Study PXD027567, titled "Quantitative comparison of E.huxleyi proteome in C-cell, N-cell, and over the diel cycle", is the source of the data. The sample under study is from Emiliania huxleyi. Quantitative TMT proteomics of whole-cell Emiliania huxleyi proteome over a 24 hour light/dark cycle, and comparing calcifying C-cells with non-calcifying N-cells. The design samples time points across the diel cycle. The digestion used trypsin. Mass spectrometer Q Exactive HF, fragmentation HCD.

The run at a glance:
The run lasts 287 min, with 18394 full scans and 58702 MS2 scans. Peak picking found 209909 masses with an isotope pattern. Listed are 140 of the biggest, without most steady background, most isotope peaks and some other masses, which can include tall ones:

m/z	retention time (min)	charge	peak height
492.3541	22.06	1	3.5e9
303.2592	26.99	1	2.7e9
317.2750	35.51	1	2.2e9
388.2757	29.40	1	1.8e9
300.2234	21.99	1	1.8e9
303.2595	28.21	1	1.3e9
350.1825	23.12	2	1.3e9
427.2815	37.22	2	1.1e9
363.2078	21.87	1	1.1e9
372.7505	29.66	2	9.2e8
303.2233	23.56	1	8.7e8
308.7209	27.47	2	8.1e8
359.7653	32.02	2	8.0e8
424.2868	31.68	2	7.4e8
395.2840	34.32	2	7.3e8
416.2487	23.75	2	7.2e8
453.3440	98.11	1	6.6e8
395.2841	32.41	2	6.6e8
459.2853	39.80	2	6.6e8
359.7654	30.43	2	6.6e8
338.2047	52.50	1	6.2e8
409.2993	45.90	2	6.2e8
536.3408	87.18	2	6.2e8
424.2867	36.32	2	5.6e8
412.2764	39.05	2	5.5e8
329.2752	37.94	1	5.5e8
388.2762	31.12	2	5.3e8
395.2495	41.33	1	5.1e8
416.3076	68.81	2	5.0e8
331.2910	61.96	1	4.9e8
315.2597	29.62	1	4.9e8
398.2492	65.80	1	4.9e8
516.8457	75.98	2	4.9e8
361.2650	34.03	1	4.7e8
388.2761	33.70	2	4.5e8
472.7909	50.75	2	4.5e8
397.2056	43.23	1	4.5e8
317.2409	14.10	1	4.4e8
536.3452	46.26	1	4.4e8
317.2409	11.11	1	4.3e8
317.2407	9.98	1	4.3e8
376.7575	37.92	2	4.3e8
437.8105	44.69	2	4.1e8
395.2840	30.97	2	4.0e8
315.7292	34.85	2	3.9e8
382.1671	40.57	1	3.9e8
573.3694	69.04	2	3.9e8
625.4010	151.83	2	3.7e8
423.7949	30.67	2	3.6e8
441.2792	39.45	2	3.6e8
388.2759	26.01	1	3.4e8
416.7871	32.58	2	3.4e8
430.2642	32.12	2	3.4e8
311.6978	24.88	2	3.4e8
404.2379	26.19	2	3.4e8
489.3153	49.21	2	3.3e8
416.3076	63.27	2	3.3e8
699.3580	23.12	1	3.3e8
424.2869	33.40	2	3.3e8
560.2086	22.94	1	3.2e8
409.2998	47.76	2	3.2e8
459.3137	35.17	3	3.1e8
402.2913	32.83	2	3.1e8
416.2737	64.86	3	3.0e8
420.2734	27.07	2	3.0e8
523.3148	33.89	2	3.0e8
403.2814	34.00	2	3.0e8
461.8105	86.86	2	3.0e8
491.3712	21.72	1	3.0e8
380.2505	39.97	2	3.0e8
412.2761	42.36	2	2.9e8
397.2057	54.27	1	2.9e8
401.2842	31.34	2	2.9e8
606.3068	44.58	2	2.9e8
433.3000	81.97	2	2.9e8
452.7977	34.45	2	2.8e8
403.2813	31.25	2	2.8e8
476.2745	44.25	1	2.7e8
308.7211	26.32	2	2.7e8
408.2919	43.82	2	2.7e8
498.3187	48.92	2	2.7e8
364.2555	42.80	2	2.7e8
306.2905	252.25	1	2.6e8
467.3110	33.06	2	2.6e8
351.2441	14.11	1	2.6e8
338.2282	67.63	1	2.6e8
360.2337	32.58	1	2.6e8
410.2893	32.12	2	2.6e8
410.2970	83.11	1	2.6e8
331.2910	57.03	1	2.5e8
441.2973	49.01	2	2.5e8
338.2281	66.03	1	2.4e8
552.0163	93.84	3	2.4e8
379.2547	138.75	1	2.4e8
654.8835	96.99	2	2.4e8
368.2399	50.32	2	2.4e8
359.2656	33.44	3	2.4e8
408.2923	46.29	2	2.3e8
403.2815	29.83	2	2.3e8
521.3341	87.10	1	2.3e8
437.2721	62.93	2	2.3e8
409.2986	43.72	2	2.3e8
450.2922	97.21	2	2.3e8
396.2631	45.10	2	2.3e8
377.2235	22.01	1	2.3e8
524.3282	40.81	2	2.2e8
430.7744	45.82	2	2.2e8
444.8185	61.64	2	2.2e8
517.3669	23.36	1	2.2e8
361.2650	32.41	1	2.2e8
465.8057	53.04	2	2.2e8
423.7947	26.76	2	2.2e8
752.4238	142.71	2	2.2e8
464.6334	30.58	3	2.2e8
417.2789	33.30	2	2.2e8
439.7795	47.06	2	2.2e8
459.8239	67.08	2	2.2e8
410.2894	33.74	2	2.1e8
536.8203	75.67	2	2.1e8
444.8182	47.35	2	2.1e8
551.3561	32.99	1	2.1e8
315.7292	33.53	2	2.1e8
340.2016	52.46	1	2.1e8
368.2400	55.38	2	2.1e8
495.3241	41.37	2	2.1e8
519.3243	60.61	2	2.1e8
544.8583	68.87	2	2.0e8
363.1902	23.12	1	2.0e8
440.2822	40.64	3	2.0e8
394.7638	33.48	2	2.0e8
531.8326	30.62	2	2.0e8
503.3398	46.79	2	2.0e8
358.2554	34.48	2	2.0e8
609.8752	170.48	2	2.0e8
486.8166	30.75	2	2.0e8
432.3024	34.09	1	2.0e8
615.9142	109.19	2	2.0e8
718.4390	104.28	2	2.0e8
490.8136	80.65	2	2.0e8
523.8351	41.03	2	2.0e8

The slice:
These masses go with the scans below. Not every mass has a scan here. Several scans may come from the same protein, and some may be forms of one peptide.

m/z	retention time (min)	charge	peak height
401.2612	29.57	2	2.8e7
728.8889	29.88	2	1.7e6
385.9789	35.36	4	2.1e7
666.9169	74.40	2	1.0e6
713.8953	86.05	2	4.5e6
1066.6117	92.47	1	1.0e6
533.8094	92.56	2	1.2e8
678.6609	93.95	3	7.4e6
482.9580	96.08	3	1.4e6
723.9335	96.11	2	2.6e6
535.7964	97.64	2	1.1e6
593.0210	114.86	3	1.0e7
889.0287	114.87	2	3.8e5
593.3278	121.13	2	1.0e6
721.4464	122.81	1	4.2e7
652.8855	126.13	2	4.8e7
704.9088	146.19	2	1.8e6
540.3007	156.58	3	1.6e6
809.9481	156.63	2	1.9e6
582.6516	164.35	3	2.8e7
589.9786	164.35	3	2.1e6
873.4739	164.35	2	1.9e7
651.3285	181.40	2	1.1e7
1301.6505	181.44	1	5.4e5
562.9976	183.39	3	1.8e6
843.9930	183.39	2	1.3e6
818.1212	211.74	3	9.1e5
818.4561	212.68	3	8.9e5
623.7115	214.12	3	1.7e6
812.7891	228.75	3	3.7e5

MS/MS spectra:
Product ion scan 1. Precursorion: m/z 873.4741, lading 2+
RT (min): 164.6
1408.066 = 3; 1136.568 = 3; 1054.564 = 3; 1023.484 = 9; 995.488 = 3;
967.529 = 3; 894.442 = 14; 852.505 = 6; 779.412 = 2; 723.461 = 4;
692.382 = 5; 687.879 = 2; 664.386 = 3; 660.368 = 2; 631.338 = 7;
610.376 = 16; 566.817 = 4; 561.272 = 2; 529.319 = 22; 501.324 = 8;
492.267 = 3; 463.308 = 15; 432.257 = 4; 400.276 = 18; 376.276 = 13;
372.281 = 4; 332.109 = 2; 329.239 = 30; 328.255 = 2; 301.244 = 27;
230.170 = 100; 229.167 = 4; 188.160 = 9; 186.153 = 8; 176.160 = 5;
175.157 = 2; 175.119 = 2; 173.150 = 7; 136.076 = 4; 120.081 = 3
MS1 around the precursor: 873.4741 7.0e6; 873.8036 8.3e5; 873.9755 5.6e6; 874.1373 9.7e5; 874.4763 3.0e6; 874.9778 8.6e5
Call: [TMT6plex]-VAEYSDEIFSK[TMT6plex], 99%
From: ferredoxin--NADP(+) reductase (EMIHUDRAFT_432385, R1DUZ9)
Explained peaks: 120.08: immonium F, 136.08: immonium Y, 230.17: tag ion, 301.24: a1, 329.24: b1, 332.11: int(SDE), 372.28: a2, 376.28: y1, 400.28: b2, 463.31: y2, 501.32: a3, 529.32: b3, 610.38: y3, 664.39: a4, 692.38: b4, 723.46: y4, 779.41: b5, 852.51: y5, 894.44: b6, 967.53: y6, 995.49: a7, 1023.48: b7, 1054.56: y7, 1136.57: b8

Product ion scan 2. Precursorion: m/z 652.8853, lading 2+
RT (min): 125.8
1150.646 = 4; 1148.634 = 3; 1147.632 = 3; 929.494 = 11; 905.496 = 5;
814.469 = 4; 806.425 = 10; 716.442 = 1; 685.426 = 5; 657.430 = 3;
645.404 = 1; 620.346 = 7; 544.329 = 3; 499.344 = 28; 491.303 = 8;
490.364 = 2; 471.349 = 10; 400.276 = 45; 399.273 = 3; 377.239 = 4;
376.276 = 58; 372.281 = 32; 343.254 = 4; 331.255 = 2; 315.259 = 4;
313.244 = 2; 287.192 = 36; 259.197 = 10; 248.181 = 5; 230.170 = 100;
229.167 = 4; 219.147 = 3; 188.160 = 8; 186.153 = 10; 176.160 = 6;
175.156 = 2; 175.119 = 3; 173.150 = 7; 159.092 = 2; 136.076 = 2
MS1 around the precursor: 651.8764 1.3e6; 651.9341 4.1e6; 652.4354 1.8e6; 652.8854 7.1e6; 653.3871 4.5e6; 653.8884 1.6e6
Call: [TMT6plex]-GLVWEDK[TMT6plex], 99%
From: ferredoxin--NADP(+) reductase (EMIHUDRAFT_432385, R1DUZ9)
Explained peaks: 159.09: immonium W, 230.17: tag ion, 259.20: a1, 287.19: b1, 372.28: a2, 376.28: y1, 400.28: b2, 471.35: a3, 491.30: y2, 499.34: b3, 620.35: y3, 657.43: a4, 685.43: b4, 806.43: y4, 814.47: b5, 905.50: y5, 929.49: b6

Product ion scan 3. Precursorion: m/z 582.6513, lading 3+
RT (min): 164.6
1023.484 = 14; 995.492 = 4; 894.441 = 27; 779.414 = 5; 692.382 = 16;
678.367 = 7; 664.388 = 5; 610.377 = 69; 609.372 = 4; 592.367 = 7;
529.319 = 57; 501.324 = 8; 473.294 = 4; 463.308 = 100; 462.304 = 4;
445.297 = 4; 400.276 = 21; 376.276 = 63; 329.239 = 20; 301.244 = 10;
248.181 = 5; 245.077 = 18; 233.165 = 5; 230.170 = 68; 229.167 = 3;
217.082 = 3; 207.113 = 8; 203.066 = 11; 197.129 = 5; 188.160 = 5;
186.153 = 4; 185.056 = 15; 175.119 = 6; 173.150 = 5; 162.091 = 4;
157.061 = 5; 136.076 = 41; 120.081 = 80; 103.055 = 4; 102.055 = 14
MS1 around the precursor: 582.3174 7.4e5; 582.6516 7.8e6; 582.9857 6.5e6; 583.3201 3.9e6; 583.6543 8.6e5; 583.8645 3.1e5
Same neutral mass as scan 1, in a different charge state and at about the same time. The peaks in common include that scan's b3, b4, b5, b6, b7, y1, y2 and y3.
Call: [TMT6plex]-VAEYSDEIFSK[TMT6plex], 99%
From: ferredoxin--NADP(+) reductase (EMIHUDRAFT_432385, R1DUZ9)
Explained peaks: 102.06: immonium E, 120.08: immonium F, 136.08: immonium Y, 185.06: int(SD-H2O), 203.07: int(SD), 217.08: int(DE-CO), 230.17: tag ion, 245.08: int(DE), 301.24: a1, 329.24: b1, 376.28: y1, 400.28: b2, 445.30: y2-H2O, 463.31: y2, 501.32: a3, 529.32: b3, 592.37: y3-H2O, 610.38: y3, 664.39: a4, 692.38: b4, 779.41: b5, 894.44: b6, 995.49: a7, 1023.48: b7

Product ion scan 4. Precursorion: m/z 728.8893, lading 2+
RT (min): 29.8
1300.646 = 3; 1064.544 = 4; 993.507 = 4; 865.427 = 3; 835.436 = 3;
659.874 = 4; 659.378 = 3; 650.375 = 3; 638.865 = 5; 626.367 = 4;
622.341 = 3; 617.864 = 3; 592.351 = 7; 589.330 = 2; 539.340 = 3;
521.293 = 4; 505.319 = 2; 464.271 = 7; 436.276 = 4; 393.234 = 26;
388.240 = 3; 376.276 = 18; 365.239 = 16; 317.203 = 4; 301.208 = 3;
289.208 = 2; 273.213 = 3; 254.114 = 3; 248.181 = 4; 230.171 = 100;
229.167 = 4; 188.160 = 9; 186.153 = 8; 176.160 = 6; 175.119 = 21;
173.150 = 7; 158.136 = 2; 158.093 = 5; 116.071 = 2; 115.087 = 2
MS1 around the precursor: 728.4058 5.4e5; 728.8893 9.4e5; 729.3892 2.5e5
Call: [TMT6plex]-YAGTGGESEK[TMT6plex], 99%
From: ubiquitinyl hydrolase 1 (EMIHUDRAFT_202168, R1F656)
Explained peaks: 230.17: tag ion, 365.24: a1, 376.28: y1, 393.23: b1, 436.28: a2, 464.27: b2, 505.32: y2, 521.29: b3, 592.35: y3, 622.34: b4, 835.44: y6, 865.43: b7, 993.51: y8, 1064.54: y9

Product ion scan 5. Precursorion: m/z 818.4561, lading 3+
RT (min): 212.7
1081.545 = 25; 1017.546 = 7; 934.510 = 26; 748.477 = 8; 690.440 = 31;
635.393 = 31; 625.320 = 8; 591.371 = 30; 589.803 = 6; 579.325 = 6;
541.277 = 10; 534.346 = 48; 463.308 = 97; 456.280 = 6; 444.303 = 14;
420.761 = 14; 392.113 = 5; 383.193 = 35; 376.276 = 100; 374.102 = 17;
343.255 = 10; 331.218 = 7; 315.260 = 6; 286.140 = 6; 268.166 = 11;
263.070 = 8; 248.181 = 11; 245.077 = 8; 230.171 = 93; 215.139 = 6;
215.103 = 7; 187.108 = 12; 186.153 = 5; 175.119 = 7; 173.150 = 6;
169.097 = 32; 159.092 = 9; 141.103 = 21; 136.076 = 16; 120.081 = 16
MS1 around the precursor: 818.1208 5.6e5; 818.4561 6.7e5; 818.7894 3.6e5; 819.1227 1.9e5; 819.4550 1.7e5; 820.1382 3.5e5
Call: [TMT6plex]-TIFVEDM[Oxidation]PAVDVAALTASK[TMT6plex] at M+1, 99%
From: ubiquitinyl hydrolase 1 (EMIHUDRAFT_202168, R1F656)
Explained peaks: 120.08: immonium F, 141.10: int(PA-CO), 169.10: int(PA), 187.11: int(VD-CO), 215.10: int(VD), 215.14: int(LT), 230.17: tag ion, 245.08: int(ED), 263.07: int(DM[Oxidation]), 268.17: int(PAV), 286.14: int(AVD), 331.22: b1, 374.10: int(EDM[Oxidation]-H2O), 376.28: y1, 383.19: int(PAVD), 392.11: int(EDM[Oxidation]), 444.30: b2, 463.31: y2, 534.35: y3, 591.37: b3, 635.39: y4, 690.44: b4, 748.48: y5, 934.51: b6, 1017.55: b7-CH4SO, 1081.55: b7

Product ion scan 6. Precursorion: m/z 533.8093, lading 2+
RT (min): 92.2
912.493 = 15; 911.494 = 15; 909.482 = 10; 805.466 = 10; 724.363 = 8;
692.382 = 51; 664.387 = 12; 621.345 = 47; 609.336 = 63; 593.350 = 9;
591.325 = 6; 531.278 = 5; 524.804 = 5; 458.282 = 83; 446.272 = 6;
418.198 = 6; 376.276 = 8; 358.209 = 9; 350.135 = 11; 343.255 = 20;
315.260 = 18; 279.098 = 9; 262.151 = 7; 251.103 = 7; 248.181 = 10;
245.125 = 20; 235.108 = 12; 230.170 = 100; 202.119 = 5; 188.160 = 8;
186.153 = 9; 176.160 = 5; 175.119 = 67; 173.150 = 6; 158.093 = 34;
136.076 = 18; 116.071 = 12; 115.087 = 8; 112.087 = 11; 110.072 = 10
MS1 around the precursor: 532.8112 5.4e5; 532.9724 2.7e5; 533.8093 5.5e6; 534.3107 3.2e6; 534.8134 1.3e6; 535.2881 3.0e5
Call: [TMT6plex]-LDYALSR, 99%
From: ferredoxin--NADP(+) reductase (EMIHUDRAFT_432385, R1DUZ9)
Explained peaks: 112.09: immonium R-NH3, 136.08: immonium Y, 158.09: y1-NH3, 175.12: y1, 230.17: tag ion, 235.11: int(YA), 245.13: y2-NH3, 251.10: int(DY-CO), 262.15: y2, 279.10: int(DY), 315.26: a1, 343.26: b1, 350.14: int(DYA), 358.21: y3-NH3, 446.27: y4, 458.28: b2, 524.80: p-H2O^2, 591.33: y5-H2O, 593.35: a3, 609.34: y5, 621.35: b3, 664.39: a4, 692.38: b4, 724.36: y6, 805.47: b5

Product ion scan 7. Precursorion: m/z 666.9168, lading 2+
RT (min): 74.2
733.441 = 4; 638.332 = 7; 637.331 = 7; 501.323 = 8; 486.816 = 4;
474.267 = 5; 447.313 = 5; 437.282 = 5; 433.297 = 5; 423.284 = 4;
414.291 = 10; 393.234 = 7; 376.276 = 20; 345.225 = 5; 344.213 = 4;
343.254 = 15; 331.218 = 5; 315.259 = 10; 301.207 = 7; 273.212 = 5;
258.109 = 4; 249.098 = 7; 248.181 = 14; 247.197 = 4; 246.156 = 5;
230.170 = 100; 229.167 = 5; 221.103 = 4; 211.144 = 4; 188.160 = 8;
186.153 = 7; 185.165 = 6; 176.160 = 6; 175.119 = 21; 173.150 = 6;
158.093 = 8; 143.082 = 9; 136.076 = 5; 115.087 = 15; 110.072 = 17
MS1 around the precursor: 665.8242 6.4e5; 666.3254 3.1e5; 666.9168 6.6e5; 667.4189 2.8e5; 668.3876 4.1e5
Call: [TMT6plex]-LASVGGATAK[TMT6plex], 99%
From: Uroporphyrinogen-III synthase (EHUX00137_LOCUS1093, A0A6V2KVY0)
Explained peaks: 230.17: tag ion, 315.26: a1, 343.25: b1, 376.28: y1, 414.29: b2, 447.31: y2, 501.32: b3, 733.44: y6

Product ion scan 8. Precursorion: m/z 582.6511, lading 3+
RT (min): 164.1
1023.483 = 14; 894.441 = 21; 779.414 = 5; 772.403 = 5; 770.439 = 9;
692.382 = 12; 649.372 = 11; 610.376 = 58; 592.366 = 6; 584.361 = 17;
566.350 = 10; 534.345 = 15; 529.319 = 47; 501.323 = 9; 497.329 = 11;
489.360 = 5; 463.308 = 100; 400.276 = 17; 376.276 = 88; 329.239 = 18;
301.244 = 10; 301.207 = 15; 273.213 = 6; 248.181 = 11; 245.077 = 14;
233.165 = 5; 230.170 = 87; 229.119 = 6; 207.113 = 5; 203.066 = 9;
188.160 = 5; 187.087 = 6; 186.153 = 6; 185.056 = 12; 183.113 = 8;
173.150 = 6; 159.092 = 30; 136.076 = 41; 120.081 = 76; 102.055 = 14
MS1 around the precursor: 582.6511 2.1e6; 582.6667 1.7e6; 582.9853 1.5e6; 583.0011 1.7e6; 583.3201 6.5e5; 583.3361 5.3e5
Same precursor as scan 3. Recurring here: that scan's b3, b4, b5, b6, b7, y1, y2 and y3.
Call: [TMT6plex]-VAEYSDEIFSK[TMT6plex], 99%
From: ferredoxin--NADP(+) reductase (EMIHUDRAFT_432385, R1DUZ9)
Explained peaks: 102.06: immonium E, 120.08: immonium F, 136.08: immonium Y, 185.06: int(SD-H2O), 203.07: int(SD), 230.17: tag ion, 245.08: int(DE), 301.24: a1, 329.24: b1, 376.28: y1, 400.28: b2, 463.31: y2, 501.32: a3, 529.32: b3, 592.37: y3-H2O, 610.38: y3, 692.38: b4, 779.41: b5, 894.44: b6, 1023.48: b7

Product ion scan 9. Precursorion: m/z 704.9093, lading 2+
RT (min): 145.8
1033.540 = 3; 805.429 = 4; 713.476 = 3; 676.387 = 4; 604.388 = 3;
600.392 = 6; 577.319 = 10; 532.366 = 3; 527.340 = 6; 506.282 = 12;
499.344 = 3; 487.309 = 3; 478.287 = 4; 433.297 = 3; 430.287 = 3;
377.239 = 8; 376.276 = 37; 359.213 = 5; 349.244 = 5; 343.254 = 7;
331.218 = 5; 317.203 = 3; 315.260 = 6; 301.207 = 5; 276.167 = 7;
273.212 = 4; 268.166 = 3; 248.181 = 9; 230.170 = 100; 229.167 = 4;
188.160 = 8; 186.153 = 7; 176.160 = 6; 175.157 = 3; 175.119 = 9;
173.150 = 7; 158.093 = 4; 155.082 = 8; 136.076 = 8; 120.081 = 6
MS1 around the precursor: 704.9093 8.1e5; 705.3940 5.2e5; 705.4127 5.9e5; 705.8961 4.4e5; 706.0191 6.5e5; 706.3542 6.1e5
Call: [TMT6plex]-FEAVELDK[TMT6plex], 99%
From: ubiquitinyl hydrolase 1 (EMIHUDRAFT_202168, R1F656)
Explained peaks: 120.08: immonium F, 230.17: tag ion, 349.24: a1, 376.28: y1, 377.24: b1, 478.29: a2, 506.28: b2, 577.32: b3, 604.39: y3, 676.39: b4, 805.43: b5, 1033.54: b7

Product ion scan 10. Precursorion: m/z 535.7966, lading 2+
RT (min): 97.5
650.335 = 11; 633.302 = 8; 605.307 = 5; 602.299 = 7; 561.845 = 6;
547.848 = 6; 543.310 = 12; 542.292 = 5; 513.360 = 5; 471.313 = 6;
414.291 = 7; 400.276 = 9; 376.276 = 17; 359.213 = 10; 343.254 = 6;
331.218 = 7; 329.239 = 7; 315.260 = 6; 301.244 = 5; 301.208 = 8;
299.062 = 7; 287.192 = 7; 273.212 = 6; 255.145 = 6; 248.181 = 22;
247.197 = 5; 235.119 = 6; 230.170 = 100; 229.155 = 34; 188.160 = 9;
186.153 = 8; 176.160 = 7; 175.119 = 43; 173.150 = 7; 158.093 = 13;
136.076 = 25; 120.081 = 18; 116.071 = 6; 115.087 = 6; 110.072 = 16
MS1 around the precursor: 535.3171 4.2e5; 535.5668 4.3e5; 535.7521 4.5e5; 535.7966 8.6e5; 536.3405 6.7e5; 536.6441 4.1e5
Call: [TMT6plex]-EFGSFVR, 40%
From: Uncharacterized protein (EMIHUDRAFT_439489, R1DZL9), if the peptide is right
Explained peaks: 120.08: immonium F, 158.09: y1-NH3, 175.12: y1, 230.17: tag ion, 331.22: a1, 359.21: b1, 650.34: b4

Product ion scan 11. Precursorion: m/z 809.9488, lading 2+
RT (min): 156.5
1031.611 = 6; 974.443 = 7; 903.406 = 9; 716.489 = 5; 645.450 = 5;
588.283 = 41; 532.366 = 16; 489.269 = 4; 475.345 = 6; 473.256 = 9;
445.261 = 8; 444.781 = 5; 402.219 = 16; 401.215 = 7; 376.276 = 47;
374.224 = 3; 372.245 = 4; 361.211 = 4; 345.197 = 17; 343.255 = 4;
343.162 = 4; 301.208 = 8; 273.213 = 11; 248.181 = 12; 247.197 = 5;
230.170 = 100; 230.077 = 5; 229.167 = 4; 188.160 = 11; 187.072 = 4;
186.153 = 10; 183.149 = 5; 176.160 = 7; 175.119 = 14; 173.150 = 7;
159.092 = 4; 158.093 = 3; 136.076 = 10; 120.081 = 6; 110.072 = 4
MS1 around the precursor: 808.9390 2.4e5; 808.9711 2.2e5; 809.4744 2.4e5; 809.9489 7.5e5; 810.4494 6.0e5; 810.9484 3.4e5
Call: [TMT6plex]-DGADWEALGVK[TMT6plex], 99%
From: ubiquitinyl hydrolase 1 (EMIHUDRAFT_202168, R1F656)
Explained peaks: 159.09: immonium W, 187.07: int(AD), 230.17: tag ion, 345.20: b1, 374.22: a2, 376.28: y1, 402.22: b2, 445.26: a3, 473.26: b3, 475.35: y2, 532.37: y3, 588.28: b4, 645.45: y4, 716.49: y5, 903.41: b6, 974.44: b7, 1031.61: y7

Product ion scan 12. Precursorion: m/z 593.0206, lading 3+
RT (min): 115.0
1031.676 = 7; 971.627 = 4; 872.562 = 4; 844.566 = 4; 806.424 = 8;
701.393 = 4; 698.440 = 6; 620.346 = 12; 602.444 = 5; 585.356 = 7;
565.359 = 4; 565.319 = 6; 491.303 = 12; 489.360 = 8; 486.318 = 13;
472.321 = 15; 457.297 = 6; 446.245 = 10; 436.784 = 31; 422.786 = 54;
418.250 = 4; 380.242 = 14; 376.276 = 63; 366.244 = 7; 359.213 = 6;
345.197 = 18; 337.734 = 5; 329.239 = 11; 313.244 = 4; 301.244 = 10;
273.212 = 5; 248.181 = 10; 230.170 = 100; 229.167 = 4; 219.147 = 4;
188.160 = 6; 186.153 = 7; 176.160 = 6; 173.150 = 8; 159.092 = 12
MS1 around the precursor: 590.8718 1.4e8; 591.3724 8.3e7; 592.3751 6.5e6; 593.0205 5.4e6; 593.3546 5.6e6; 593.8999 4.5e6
Compared with scan 2, the neutral mass is about 472.28 Da heavier. The peaks in common include that scan's y1, y2, y3 and y4. Shifted by that mass: that scan's b2 to 872.56 (b4 here), b3 to 971.63 (b5 here).
Call: [TMT6plex]-DK[TMT6plex]GLVWEDK[TMT6plex], 99%
From: ferredoxin--NADP(+) reductase (EMIHUDRAFT_432385, R1DUZ9)
Explained peaks: 159.09: immonium W, 230.17: tag ion, 345.20: b1, 376.28: y1, 380.24: b3^2, 436.78: b4^2, 486.32: b5^2, 491.30: y2, 620.35: y3, 701.39: b8^2, 806.42: y4, 844.57: a4, 872.56: b4, 971.63: b5

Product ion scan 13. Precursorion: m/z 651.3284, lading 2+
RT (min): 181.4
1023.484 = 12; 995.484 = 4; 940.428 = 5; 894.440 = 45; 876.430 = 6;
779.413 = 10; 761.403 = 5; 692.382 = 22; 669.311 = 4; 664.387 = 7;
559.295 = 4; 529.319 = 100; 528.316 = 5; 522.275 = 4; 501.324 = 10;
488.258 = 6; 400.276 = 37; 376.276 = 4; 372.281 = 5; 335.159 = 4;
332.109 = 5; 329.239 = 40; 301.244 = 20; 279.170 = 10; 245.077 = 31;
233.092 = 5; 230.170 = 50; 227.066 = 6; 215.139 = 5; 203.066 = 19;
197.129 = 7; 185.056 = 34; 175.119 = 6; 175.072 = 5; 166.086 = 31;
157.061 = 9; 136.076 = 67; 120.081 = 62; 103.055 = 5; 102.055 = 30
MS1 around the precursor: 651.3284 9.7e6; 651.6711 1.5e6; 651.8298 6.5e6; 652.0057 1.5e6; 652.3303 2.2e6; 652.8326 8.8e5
Relative to scan 8, the neutral mass is about 444.29 Da lighter. The peaks in common include scan 8's b1, b2, b3, b4, b5, b6 and b7. Shifted by that mass: scan 8's y3 to 166.09 (y1 here).
Call: [TMT6plex]-VAEYSDEIF, 99%
From: ferredoxin--NADP(+) reductase (EMIHUDRAFT_432385, R1DUZ9)
Explained peaks: 102.06: immonium E, 120.08: immonium F, 136.08: immonium Y, 166.09: y1, 175.07: int(SD-CO), 185.06: int(SD-H2O), 203.07: int(SD), 227.07: int(DE-H2O), 230.17: tag ion, 245.08: int(DE), 279.17: y2, 301.24: a1, 329.24: b1, 332.11: int(SDE), 372.28: a2, 400.28: b2, 501.32: a3, 529.32: b3, 664.39: a4, 692.38: b4, 761.40: b5-H2O, 779.41: b5, 876.43: b6-H2O, 894.44: b6, 995.48: a7, 1023.48: b7

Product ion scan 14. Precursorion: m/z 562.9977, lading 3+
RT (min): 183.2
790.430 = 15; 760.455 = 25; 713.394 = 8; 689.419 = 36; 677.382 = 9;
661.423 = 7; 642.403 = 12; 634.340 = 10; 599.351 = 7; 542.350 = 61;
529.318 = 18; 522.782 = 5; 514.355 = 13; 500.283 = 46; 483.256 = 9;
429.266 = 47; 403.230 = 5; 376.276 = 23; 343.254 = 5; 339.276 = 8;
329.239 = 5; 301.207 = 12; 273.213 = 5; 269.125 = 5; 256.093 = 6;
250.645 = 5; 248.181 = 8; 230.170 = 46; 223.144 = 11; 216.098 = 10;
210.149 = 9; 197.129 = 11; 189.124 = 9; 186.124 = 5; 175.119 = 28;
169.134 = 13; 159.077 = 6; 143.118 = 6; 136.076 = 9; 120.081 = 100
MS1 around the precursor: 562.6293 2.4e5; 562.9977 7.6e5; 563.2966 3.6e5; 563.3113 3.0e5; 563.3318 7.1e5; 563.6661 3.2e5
Call: [TMT6plex]-AQLFALTNVPVER, 99%
From: ubiquitinyl hydrolase 1 (EMIHUDRAFT_202168, R1F656)
Explained peaks: 120.08: immonium F, 169.13: int(VP-CO), 175.12: y1, 197.13: int(VP), 216.10: int(TN), 230.17: tag ion, 250.65: y4^2, 273.21: a1, 301.21: b1, 403.23: y3, 429.27: b2, 483.26: y4-NH3, 500.28: y4, 514.36: a3, 542.35: b3, 599.35: y5, 661.42: a4, 689.42: b4, 713.39: y6, 760.46: b5

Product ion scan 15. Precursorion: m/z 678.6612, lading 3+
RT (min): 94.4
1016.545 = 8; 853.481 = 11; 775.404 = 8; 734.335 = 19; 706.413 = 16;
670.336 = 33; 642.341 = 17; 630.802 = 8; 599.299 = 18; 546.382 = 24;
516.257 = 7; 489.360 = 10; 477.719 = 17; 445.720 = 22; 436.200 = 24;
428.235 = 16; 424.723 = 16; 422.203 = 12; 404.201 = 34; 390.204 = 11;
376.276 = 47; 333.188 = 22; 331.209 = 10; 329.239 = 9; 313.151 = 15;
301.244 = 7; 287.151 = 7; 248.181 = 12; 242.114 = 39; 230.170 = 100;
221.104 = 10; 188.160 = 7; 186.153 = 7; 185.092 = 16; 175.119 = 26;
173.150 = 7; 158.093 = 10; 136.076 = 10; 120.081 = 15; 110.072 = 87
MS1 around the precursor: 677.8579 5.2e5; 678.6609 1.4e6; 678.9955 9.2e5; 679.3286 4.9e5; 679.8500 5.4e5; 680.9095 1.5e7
Call: [TMT6plex]-M[Oxidation]DNGAHM[Oxidation]YFC[Carbamidomethyl]GLK[TMT6plex], 99%
From: ferredoxin--NADP(+) reductase (EMIHUDRAFT_432385, R1DUZ9)
Explained peaks: 110.07: immonium H, 120.08: immonium F, 136.08: immonium Y, 230.17: tag ion, 376.28: y1, 428.24: b2-CH4SO, 436.20: b6^2, 489.36: y2, 546.38: y3, 599.30: b4-CH4SO, 670.34: b5-CH4SO, 706.41: y4, 734.34: b5, 853.48: y5, 1016.55: y6

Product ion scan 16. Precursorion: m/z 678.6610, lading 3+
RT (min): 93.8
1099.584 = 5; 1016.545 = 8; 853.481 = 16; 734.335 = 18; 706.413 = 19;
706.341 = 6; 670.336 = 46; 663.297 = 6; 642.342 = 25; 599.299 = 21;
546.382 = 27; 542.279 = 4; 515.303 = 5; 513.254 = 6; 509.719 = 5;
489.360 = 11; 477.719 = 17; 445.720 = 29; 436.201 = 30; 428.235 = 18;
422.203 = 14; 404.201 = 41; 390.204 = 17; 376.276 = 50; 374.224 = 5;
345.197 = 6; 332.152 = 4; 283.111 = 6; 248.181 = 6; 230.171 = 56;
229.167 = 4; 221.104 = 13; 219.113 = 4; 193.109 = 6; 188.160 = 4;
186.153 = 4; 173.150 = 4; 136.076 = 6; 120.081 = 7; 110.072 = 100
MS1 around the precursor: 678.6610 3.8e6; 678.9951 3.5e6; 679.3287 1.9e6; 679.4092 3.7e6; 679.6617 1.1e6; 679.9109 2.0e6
The same precursor as scan 15. The peaks in common include scan 15's b5, b6^2, y1, y2, y3, y4, y5 and y6.
Call: [TMT6plex]-M[Oxidation]DNGAHM[Oxidation]YFC[Carbamidomethyl]GLK[TMT6plex], 99%
From: ferredoxin--NADP(+) reductase (EMIHUDRAFT_432385, R1DUZ9)
Explained peaks: 110.07: immonium H, 120.08: immonium F, 136.08: immonium Y, 230.17: tag ion, 345.20: y4-NH3^2, 376.28: y1, 428.24: b2-CH4SO, 436.20: b6^2, 489.36: y2, 509.72: b7^2, 542.28: b3-CH4SO, 546.38: y3, 599.30: b4-CH4SO, 663.30: b4, 670.34: b5-CH4SO, 706.34: y10-NH3^2, 706.41: y4, 734.34: b5, 853.48: y5, 1016.55: y6, 1099.58: y7-CH4SO

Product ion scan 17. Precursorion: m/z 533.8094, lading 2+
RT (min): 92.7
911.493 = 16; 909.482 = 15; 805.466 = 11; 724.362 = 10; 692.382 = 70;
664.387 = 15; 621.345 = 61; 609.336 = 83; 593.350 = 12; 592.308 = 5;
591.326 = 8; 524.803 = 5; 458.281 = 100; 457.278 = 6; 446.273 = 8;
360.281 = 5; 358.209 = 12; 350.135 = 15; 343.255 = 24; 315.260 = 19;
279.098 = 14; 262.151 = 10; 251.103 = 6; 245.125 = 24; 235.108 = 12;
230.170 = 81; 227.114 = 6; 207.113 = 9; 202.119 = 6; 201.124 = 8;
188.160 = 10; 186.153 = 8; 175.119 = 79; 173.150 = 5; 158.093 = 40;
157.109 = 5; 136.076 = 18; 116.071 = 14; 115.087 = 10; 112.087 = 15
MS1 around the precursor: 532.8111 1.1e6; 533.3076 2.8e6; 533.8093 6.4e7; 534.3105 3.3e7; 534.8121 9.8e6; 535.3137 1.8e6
The same precursor as scan 6. Recurring here: scan 6's b3, b4, b5, y1, y2, y4, y5 and y6.
Call: [TMT6plex]-LDYALSR, 99%
From: ferredoxin--NADP(+) reductase (EMIHUDRAFT_432385, R1DUZ9)
Explained peaks: 112.09: immonium R-NH3, 136.08: immonium Y, 157.11: y1-H2O, 158.09: y1-NH3, 175.12: y1, 201.12: int(LS), 207.11: int(YA-CO), 230.17: tag ion, 235.11: int(YA), 245.13: y2-NH3, 251.10: int(DY-CO), 262.15: y2, 279.10: int(DY), 315.26: a1, 343.26: b1, 350.14: int(DYA), 358.21: y3-NH3, 446.27: y4, 458.28: b2, 524.80: p-H2O^2, 591.33: y5-H2O, 592.31: y5-NH3, 593.35: a3, 609.34: y5, 621.35: b3, 664.39: a4, 692.38: b4, 724.36: y6, 805.47: b5

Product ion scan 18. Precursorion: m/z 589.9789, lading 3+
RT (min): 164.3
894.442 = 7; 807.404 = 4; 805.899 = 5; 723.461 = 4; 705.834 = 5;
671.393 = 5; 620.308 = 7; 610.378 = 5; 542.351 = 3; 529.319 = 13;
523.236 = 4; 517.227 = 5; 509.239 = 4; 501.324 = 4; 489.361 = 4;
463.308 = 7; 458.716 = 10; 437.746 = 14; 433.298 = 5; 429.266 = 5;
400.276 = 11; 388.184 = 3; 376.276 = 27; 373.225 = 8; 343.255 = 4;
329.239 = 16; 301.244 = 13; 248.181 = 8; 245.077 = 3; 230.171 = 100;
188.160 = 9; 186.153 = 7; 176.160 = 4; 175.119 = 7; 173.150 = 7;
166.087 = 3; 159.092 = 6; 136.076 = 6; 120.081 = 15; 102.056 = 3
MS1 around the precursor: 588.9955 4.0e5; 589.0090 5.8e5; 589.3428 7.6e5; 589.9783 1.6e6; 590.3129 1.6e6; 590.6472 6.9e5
Call: unknown

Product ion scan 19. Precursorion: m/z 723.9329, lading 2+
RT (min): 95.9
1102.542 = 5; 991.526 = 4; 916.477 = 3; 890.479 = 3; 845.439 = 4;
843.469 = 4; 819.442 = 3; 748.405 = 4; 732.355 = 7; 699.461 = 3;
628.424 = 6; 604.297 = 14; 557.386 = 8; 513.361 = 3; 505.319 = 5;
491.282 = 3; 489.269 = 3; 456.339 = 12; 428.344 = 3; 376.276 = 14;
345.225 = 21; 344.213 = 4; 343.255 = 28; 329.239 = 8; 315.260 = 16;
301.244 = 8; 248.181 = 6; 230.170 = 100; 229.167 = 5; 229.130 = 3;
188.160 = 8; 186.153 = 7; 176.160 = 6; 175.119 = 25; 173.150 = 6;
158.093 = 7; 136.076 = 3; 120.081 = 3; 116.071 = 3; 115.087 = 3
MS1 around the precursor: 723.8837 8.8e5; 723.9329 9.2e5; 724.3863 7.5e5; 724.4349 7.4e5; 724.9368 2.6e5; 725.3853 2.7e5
Call: [TMT6plex]-LLTAAGGEEK[TMT6plex], 99%
From: Anaphase-promoting complex subunit 4 WD40 domain-containing protein (EHUX00137_LOCUS31123, A0A7S3WQQ2)
Explained peaks: 230.17: tag ion, 315.26: a1, 343.26: b1, 376.28: y1, 428.34: a2, 456.34: b2, 505.32: y2, 557.39: b3, 628.42: b4, 699.46: b5, 748.41: y5, 819.44: y6, 890.48: y7, 991.53: y8
Probably co-isolated: [TMT6plex]-VC[Carbamidomethyl]DQLAADVAR, charge 2, m/z 723.88; its peaks: 175.12: y1, 345.23: y3, 489.27: b2, 604.30: b3, 732.36: b4, 843.47: y8, 845.44: b5, 916.48: b6, 1102.54: b8

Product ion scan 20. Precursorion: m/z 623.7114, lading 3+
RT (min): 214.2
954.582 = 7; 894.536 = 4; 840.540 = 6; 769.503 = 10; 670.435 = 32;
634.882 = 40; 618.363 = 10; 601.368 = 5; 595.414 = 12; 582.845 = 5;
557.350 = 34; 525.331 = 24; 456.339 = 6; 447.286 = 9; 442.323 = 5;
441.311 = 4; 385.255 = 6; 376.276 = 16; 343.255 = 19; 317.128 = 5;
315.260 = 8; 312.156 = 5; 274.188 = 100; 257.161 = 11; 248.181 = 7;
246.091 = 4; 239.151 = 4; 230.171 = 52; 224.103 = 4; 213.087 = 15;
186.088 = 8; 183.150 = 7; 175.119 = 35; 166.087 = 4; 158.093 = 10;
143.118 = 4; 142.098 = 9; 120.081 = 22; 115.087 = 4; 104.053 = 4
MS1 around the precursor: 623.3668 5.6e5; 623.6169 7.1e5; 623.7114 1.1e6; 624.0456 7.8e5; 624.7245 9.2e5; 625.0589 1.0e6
Call: [TMT6plex]-ILRPISFPDVLDVR, 85%
From: ubiquitinyl hydrolase 1 (EMIHUDRAFT_202168, R1F656)
Explained peaks: 120.08: immonium F, 158.09: y1-NH3, 175.12: y1, 213.09: int(PD), 230.17: tag ion, 257.16: y2-NH3, 274.19: y2, 312.16: int(PDV), 315.26: a1, 343.26: b1, 456.34: b2, 595.41: b3-NH3, 601.37: y5, 634.88: b9^2

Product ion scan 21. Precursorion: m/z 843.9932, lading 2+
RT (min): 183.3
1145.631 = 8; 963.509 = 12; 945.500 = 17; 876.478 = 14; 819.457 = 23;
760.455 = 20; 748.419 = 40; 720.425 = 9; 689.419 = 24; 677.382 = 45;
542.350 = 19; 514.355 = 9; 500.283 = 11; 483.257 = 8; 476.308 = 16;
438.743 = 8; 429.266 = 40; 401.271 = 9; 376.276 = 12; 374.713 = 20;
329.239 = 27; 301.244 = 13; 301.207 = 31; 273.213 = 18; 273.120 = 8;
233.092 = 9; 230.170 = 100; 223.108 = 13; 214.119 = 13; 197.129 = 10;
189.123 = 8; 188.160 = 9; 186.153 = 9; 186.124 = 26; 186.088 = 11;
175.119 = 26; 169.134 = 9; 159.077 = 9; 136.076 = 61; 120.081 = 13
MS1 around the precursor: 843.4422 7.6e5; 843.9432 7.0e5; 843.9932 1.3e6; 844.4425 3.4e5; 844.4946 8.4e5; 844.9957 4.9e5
The same neutral mass as scan 14, in a different charge state and at about the same time. The peaks in common include scan 14's b1, b2, b3, b4, b5, y1 and y4.
Call: [TMT6plex]-AQLFALTNVPVER, 99%
From: ubiquitinyl hydrolase 1 (EMIHUDRAFT_202168, R1F656)
Explained peaks: 120.08: immonium F, 175.12: y1, 230.17: tag ion, 273.21: a1, 301.21: b1, 401.27: a2, 429.27: b2, 483.26: y4-NH3, 500.28: y4, 514.36: a3, 542.35: b3, 689.42: b4, 760.46: b5, 1145.63: y10

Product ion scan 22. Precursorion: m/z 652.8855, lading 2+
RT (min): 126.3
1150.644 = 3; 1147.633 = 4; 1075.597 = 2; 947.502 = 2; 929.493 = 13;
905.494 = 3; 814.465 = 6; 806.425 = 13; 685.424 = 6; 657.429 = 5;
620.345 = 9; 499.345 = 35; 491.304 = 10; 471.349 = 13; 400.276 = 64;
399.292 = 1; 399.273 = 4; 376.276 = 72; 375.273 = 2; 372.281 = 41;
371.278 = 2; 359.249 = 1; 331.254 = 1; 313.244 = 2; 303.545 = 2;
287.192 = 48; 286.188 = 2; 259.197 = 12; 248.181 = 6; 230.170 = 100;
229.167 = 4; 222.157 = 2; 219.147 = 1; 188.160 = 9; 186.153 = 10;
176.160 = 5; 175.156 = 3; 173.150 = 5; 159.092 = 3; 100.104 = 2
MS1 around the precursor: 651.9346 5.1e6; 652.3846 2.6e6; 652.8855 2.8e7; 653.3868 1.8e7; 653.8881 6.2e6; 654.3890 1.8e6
The same precursor as scan 2. Shared peaks include scan 2's b4, b5, b6, y1, y2, y3, y4 and y5.
Call: [TMT6plex]-GLVWEDK[TMT6plex], 99%
From: ferredoxin--NADP(+) reductase (EMIHUDRAFT_432385, R1DUZ9)
Explained peaks: 159.09: immonium W, 230.17: tag ion, 259.20: a1, 287.19: b1, 359.25: y1-NH3, 372.28: a2, 376.28: y1, 400.28: b2, 471.35: a3, 491.30: y2, 499.35: b3, 620.35: y3, 657.43: a4, 685.42: b4, 806.43: y4, 814.47: b5, 905.49: y5, 929.49: b6

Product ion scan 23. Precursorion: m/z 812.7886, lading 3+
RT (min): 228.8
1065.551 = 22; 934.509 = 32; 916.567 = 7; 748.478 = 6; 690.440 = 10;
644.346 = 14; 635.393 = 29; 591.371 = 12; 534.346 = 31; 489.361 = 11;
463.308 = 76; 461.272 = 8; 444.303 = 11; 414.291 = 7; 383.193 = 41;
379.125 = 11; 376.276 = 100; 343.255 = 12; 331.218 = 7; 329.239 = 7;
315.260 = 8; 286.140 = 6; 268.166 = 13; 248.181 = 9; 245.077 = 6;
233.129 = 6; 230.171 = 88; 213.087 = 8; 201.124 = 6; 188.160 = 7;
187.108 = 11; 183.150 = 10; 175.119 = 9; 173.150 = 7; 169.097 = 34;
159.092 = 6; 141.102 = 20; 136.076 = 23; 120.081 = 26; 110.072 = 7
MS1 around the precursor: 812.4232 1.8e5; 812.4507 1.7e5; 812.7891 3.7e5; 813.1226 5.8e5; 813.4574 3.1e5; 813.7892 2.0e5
Call: [TMT6plex]-TIFVEDMPAVDVAALTASK[TMT6plex], 99%
From: ubiquitinyl hydrolase 1 (EMIHUDRAFT_202168, R1F656)
Explained peaks: 120.08: immonium F, 141.10: int(PA-CO), 169.10: int(PA), 230.17: tag ion, 245.08: int(ED), 268.17: int(PAV), 286.14: int(AVD), 331.22: b1, 376.28: y1, 383.19: int(PAVD), 444.30: b2, 463.31: y2, 534.35: y3, 591.37: b3, 635.39: y4, 690.44: b4, 748.48: y5, 934.51: b6, 1065.55: b7

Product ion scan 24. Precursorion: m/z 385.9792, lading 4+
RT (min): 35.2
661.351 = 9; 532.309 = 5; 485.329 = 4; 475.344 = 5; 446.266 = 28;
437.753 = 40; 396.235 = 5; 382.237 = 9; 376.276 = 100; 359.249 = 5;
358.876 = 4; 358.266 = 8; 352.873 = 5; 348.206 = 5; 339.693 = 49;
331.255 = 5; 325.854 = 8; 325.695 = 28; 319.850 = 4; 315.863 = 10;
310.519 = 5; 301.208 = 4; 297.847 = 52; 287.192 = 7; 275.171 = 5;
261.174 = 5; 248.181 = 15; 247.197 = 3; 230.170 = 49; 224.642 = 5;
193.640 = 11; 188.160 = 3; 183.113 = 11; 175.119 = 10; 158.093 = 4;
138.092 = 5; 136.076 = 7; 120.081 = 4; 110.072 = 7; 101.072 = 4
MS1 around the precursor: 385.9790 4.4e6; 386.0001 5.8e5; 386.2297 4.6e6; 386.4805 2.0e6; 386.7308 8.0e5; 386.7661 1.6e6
Call: [TMT6plex]-YREIVGM[Oxidation]AK[TMT6plex], 55%
From: Uncharacterized protein (EMIHUDRAFT_439489, R1DZL9), if the peptide is right
Explained peaks: 136.08: immonium Y, 230.17: tag ion, 275.17: b2^2, 339.69: b3^2, 358.27: y1-H2O, 359.25: y1-NH3, 376.28: y1, 396.24: b4^2, 532.31: b2-NH3, 661.35: b3-NH3

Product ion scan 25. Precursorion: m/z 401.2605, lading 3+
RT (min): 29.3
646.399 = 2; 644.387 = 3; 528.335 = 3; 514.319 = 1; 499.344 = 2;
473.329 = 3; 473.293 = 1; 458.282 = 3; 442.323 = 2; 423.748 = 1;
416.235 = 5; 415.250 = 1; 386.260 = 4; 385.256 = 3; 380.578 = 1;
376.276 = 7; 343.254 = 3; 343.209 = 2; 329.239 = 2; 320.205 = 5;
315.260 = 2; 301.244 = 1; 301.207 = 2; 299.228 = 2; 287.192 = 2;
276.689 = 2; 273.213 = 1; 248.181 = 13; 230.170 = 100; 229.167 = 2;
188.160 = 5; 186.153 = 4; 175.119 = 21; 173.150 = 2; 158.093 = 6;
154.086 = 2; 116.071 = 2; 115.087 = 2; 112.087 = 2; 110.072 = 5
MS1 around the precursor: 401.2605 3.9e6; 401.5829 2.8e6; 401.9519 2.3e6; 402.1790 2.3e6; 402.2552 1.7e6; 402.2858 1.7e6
Call: unknown

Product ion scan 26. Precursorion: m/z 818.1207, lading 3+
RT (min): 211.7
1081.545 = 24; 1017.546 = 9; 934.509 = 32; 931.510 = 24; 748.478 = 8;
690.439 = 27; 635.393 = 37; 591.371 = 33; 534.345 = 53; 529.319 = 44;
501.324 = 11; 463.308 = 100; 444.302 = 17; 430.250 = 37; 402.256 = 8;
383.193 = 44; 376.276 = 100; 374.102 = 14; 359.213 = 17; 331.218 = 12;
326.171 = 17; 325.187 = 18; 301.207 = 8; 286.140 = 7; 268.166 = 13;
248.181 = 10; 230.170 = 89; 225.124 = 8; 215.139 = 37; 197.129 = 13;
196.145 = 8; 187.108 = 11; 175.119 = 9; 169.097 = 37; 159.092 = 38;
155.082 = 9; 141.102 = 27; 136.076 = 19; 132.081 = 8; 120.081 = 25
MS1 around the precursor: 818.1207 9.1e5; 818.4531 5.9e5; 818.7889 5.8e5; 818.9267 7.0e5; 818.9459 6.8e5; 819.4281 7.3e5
Relative to scan 23, this peptide measures about 16.00 Da heavier. Recurring here: that scan's b3, b4, b6, y1, y2, y3, y4 and y5. Shifted by that mass: scan 23's b7 to 1081.55.
Call: [TMT6plex]-TIFVEDM[Oxidation]PAVDVAALTASK[TMT6plex], 99%
From: ubiquitinyl hydrolase 1 (EMIHUDRAFT_202168, R1F656)
Explained peaks: 120.08: immonium F, 141.10: int(PA-CO), 169.10: int(PA), 197.13: int(LT-H2O), 215.14: int(LT), 230.17: tag ion, 268.17: int(PAV), 286.14: int(AVD), 331.22: b1, 376.28: y1, 383.19: int(PAVD), 444.30: b2, 463.31: y2, 534.35: y3, 591.37: b3, 635.39: y4, 690.44: b4, 748.48: y5, 934.51: b6, 1017.55: b7-CH4SO, 1081.55: b7

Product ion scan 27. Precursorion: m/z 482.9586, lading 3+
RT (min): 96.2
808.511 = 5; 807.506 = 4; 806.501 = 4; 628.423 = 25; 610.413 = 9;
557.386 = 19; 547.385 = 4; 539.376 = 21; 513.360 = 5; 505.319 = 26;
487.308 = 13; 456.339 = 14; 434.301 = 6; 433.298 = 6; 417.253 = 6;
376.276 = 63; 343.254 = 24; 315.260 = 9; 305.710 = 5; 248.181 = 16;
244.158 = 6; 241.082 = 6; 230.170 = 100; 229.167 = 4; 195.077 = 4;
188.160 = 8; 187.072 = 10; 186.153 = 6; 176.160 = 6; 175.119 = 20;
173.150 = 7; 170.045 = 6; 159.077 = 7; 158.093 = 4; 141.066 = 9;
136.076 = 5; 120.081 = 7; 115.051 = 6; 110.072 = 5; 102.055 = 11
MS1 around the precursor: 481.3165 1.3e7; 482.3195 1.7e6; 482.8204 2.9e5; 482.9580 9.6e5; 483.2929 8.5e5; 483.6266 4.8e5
Same neutral mass as scan 19, at another charge and at about the same time. The peaks in common include that scan's b1, b2, b3, b4, y1 and y2.
Call: [TMT6plex]-LLTAAGGEEK[TMT6plex], 99%
From: Anaphase-promoting complex subunit 4 WD40 domain-containing protein (EHUX00137_LOCUS31123, A0A7S3WQQ2)
Explained peaks: 102.06: immonium E, 115.05: int(GG), 159.08: int(GE-CO), 187.07: int(GE), 230.17: tag ion, 244.16: y2-H2O^2, 315.26: a1, 343.25: b1, 376.28: y1, 456.34: b2, 487.31: y2-H2O, 505.32: y2, 539.38: b3-H2O, 557.39: b3, 610.41: b4-H2O, 628.42: b4

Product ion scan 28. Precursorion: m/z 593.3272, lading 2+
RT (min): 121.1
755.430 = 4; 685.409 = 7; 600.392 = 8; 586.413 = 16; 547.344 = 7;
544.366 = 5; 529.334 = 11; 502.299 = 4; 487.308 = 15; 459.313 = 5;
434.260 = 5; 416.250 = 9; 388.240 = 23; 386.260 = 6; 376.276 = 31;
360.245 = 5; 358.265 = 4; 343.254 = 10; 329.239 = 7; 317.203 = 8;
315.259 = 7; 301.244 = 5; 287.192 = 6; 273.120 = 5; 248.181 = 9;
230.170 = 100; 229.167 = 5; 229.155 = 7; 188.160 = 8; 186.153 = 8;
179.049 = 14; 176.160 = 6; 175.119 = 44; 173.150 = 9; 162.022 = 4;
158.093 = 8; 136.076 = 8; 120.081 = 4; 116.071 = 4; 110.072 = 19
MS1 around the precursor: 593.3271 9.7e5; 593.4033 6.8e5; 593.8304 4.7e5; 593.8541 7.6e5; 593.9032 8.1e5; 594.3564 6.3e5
Call: [TMT6plex]-FGLYSVDR, 50%
From: Uncharacterized protein (EMIHUDRAFT_439489, R1DZL9), if the peptide is right
Explained peaks: 120.08: immonium F, 136.08: immonium Y, 158.09: y1-NH3, 175.12: y1, 230.17: tag ion, 273.12: y2-NH3, 416.25: b2-H2O, 434.26: b2, 529.33: b3-H2O, 547.34: b3

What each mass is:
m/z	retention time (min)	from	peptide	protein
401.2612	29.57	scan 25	unknown	-
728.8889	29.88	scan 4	[TMT6plex]-YAGTGGESEK[TMT6plex]	ubiquitinyl hydrolase 1 (R1F656)
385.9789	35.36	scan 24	[TMT6plex]-YREIVGM[Oxidation]AK[TMT6plex] (uncertain)	Uncharacterized protein (R1DZL9), if the peptide is right
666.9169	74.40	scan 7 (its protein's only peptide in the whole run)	[TMT6plex]-LASVGGATAK[TMT6plex]	Uroporphyrinogen-III synthase (A0A6V2KVY0) (rests on one peptide)
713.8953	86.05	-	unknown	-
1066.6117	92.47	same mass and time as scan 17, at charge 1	[TMT6plex]-LDYALSR	ferredoxin--NADP(+) reductase (R1DUZ9)
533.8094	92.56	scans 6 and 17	[TMT6plex]-LDYALSR	ferredoxin--NADP(+) reductase (R1DUZ9)
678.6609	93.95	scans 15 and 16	[TMT6plex]-M[Oxidation]DNGAHM[Oxidation]YFC[Carbamidomethyl]GLK[TMT6plex]	ferredoxin--NADP(+) reductase (R1DUZ9)
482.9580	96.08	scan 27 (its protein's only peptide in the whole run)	[TMT6plex]-LLTAAGGEEK[TMT6plex]	Anaphase-promoting complex subunit 4 WD40 domain-containing protein (A0A7S3WQQ2) (rests on one peptide)
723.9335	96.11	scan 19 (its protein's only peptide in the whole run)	[TMT6plex]-LLTAAGGEEK[TMT6plex]	Anaphase-promoting complex subunit 4 WD40 domain-containing protein (A0A7S3WQQ2) (rests on one peptide)
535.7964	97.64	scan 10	[TMT6plex]-EFGSFVR (only a guess)	Uncharacterized protein (R1DZL9), if the peptide is right
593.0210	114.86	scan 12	[TMT6plex]-DK[TMT6plex]GLVWEDK[TMT6plex]	ferredoxin--NADP(+) reductase (R1DUZ9)
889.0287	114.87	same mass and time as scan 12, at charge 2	[TMT6plex]-DK[TMT6plex]GLVWEDK[TMT6plex]	ferredoxin--NADP(+) reductase (R1DUZ9)
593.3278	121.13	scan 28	[TMT6plex]-FGLYSVDR (only a guess)	Uncharacterized protein (R1DZL9), if the peptide is right
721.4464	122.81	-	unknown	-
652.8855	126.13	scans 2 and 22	[TMT6plex]-GLVWEDK[TMT6plex]	ferredoxin--NADP(+) reductase (R1DUZ9)
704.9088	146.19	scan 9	[TMT6plex]-FEAVELDK[TMT6plex]	ubiquitinyl hydrolase 1 (R1F656)
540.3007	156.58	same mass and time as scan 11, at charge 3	[TMT6plex]-DGADWEALGVK[TMT6plex]	ubiquitinyl hydrolase 1 (R1F656)
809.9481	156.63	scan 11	[TMT6plex]-DGADWEALGVK[TMT6plex]	ubiquitinyl hydrolase 1 (R1F656)
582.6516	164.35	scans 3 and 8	[TMT6plex]-VAEYSDEIFSK[TMT6plex]	ferredoxin--NADP(+) reductase (R1DUZ9)
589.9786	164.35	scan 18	unknown	-
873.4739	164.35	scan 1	[TMT6plex]-VAEYSDEIFSK[TMT6plex]	ferredoxin--NADP(+) reductase (R1DUZ9)
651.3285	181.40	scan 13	[TMT6plex]-VAEYSDEIF	ferredoxin--NADP(+) reductase (R1DUZ9)
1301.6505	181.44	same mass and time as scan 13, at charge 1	[TMT6plex]-VAEYSDEIF	ferredoxin--NADP(+) reductase (R1DUZ9)
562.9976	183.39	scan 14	[TMT6plex]-AQLFALTNVPVER	ubiquitinyl hydrolase 1 (R1F656)
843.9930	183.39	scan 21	[TMT6plex]-AQLFALTNVPVER	ubiquitinyl hydrolase 1 (R1F656)
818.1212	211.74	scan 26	[TMT6plex]-TIFVEDM[Oxidation]PAVDVAALTASK[TMT6plex]	ubiquitinyl hydrolase 1 (R1F656)
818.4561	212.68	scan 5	[TMT6plex]-TIFVEDM[Oxidation]PAVDVAALTASK[TMT6plex] at M+1	ubiquitinyl hydrolase 1 (R1F656)
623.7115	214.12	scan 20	[TMT6plex]-ILRPISFPDVLDVR	ubiquitinyl hydrolase 1 (R1F656)
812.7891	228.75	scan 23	[TMT6plex]-TIFVEDMPAVDVAALTASK[TMT6plex]	ubiquitinyl hydrolase 1 (R1F656)

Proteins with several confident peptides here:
- Scans 1, 2, 3, 6, 8, 12, 13, 15, 16, 17 and 22: 6 peptides of ferredoxin--NADP(+) reductase (EMIHUDRAFT_432385, R1DUZ9). These scans cover residues 268-274, 290-313 and 329-337 of its 352 residues.
- Scans 4, 5, 9, 11, 14, 20, 21, 23 and 26: 6 peptides of ubiquitinyl hydrolase 1 (EMIHUDRAFT_202168, R1F656). These scans cover residues 15-22, 31-43, 56-66, 88-106, 140-149 and 306-319 of its 417 residues.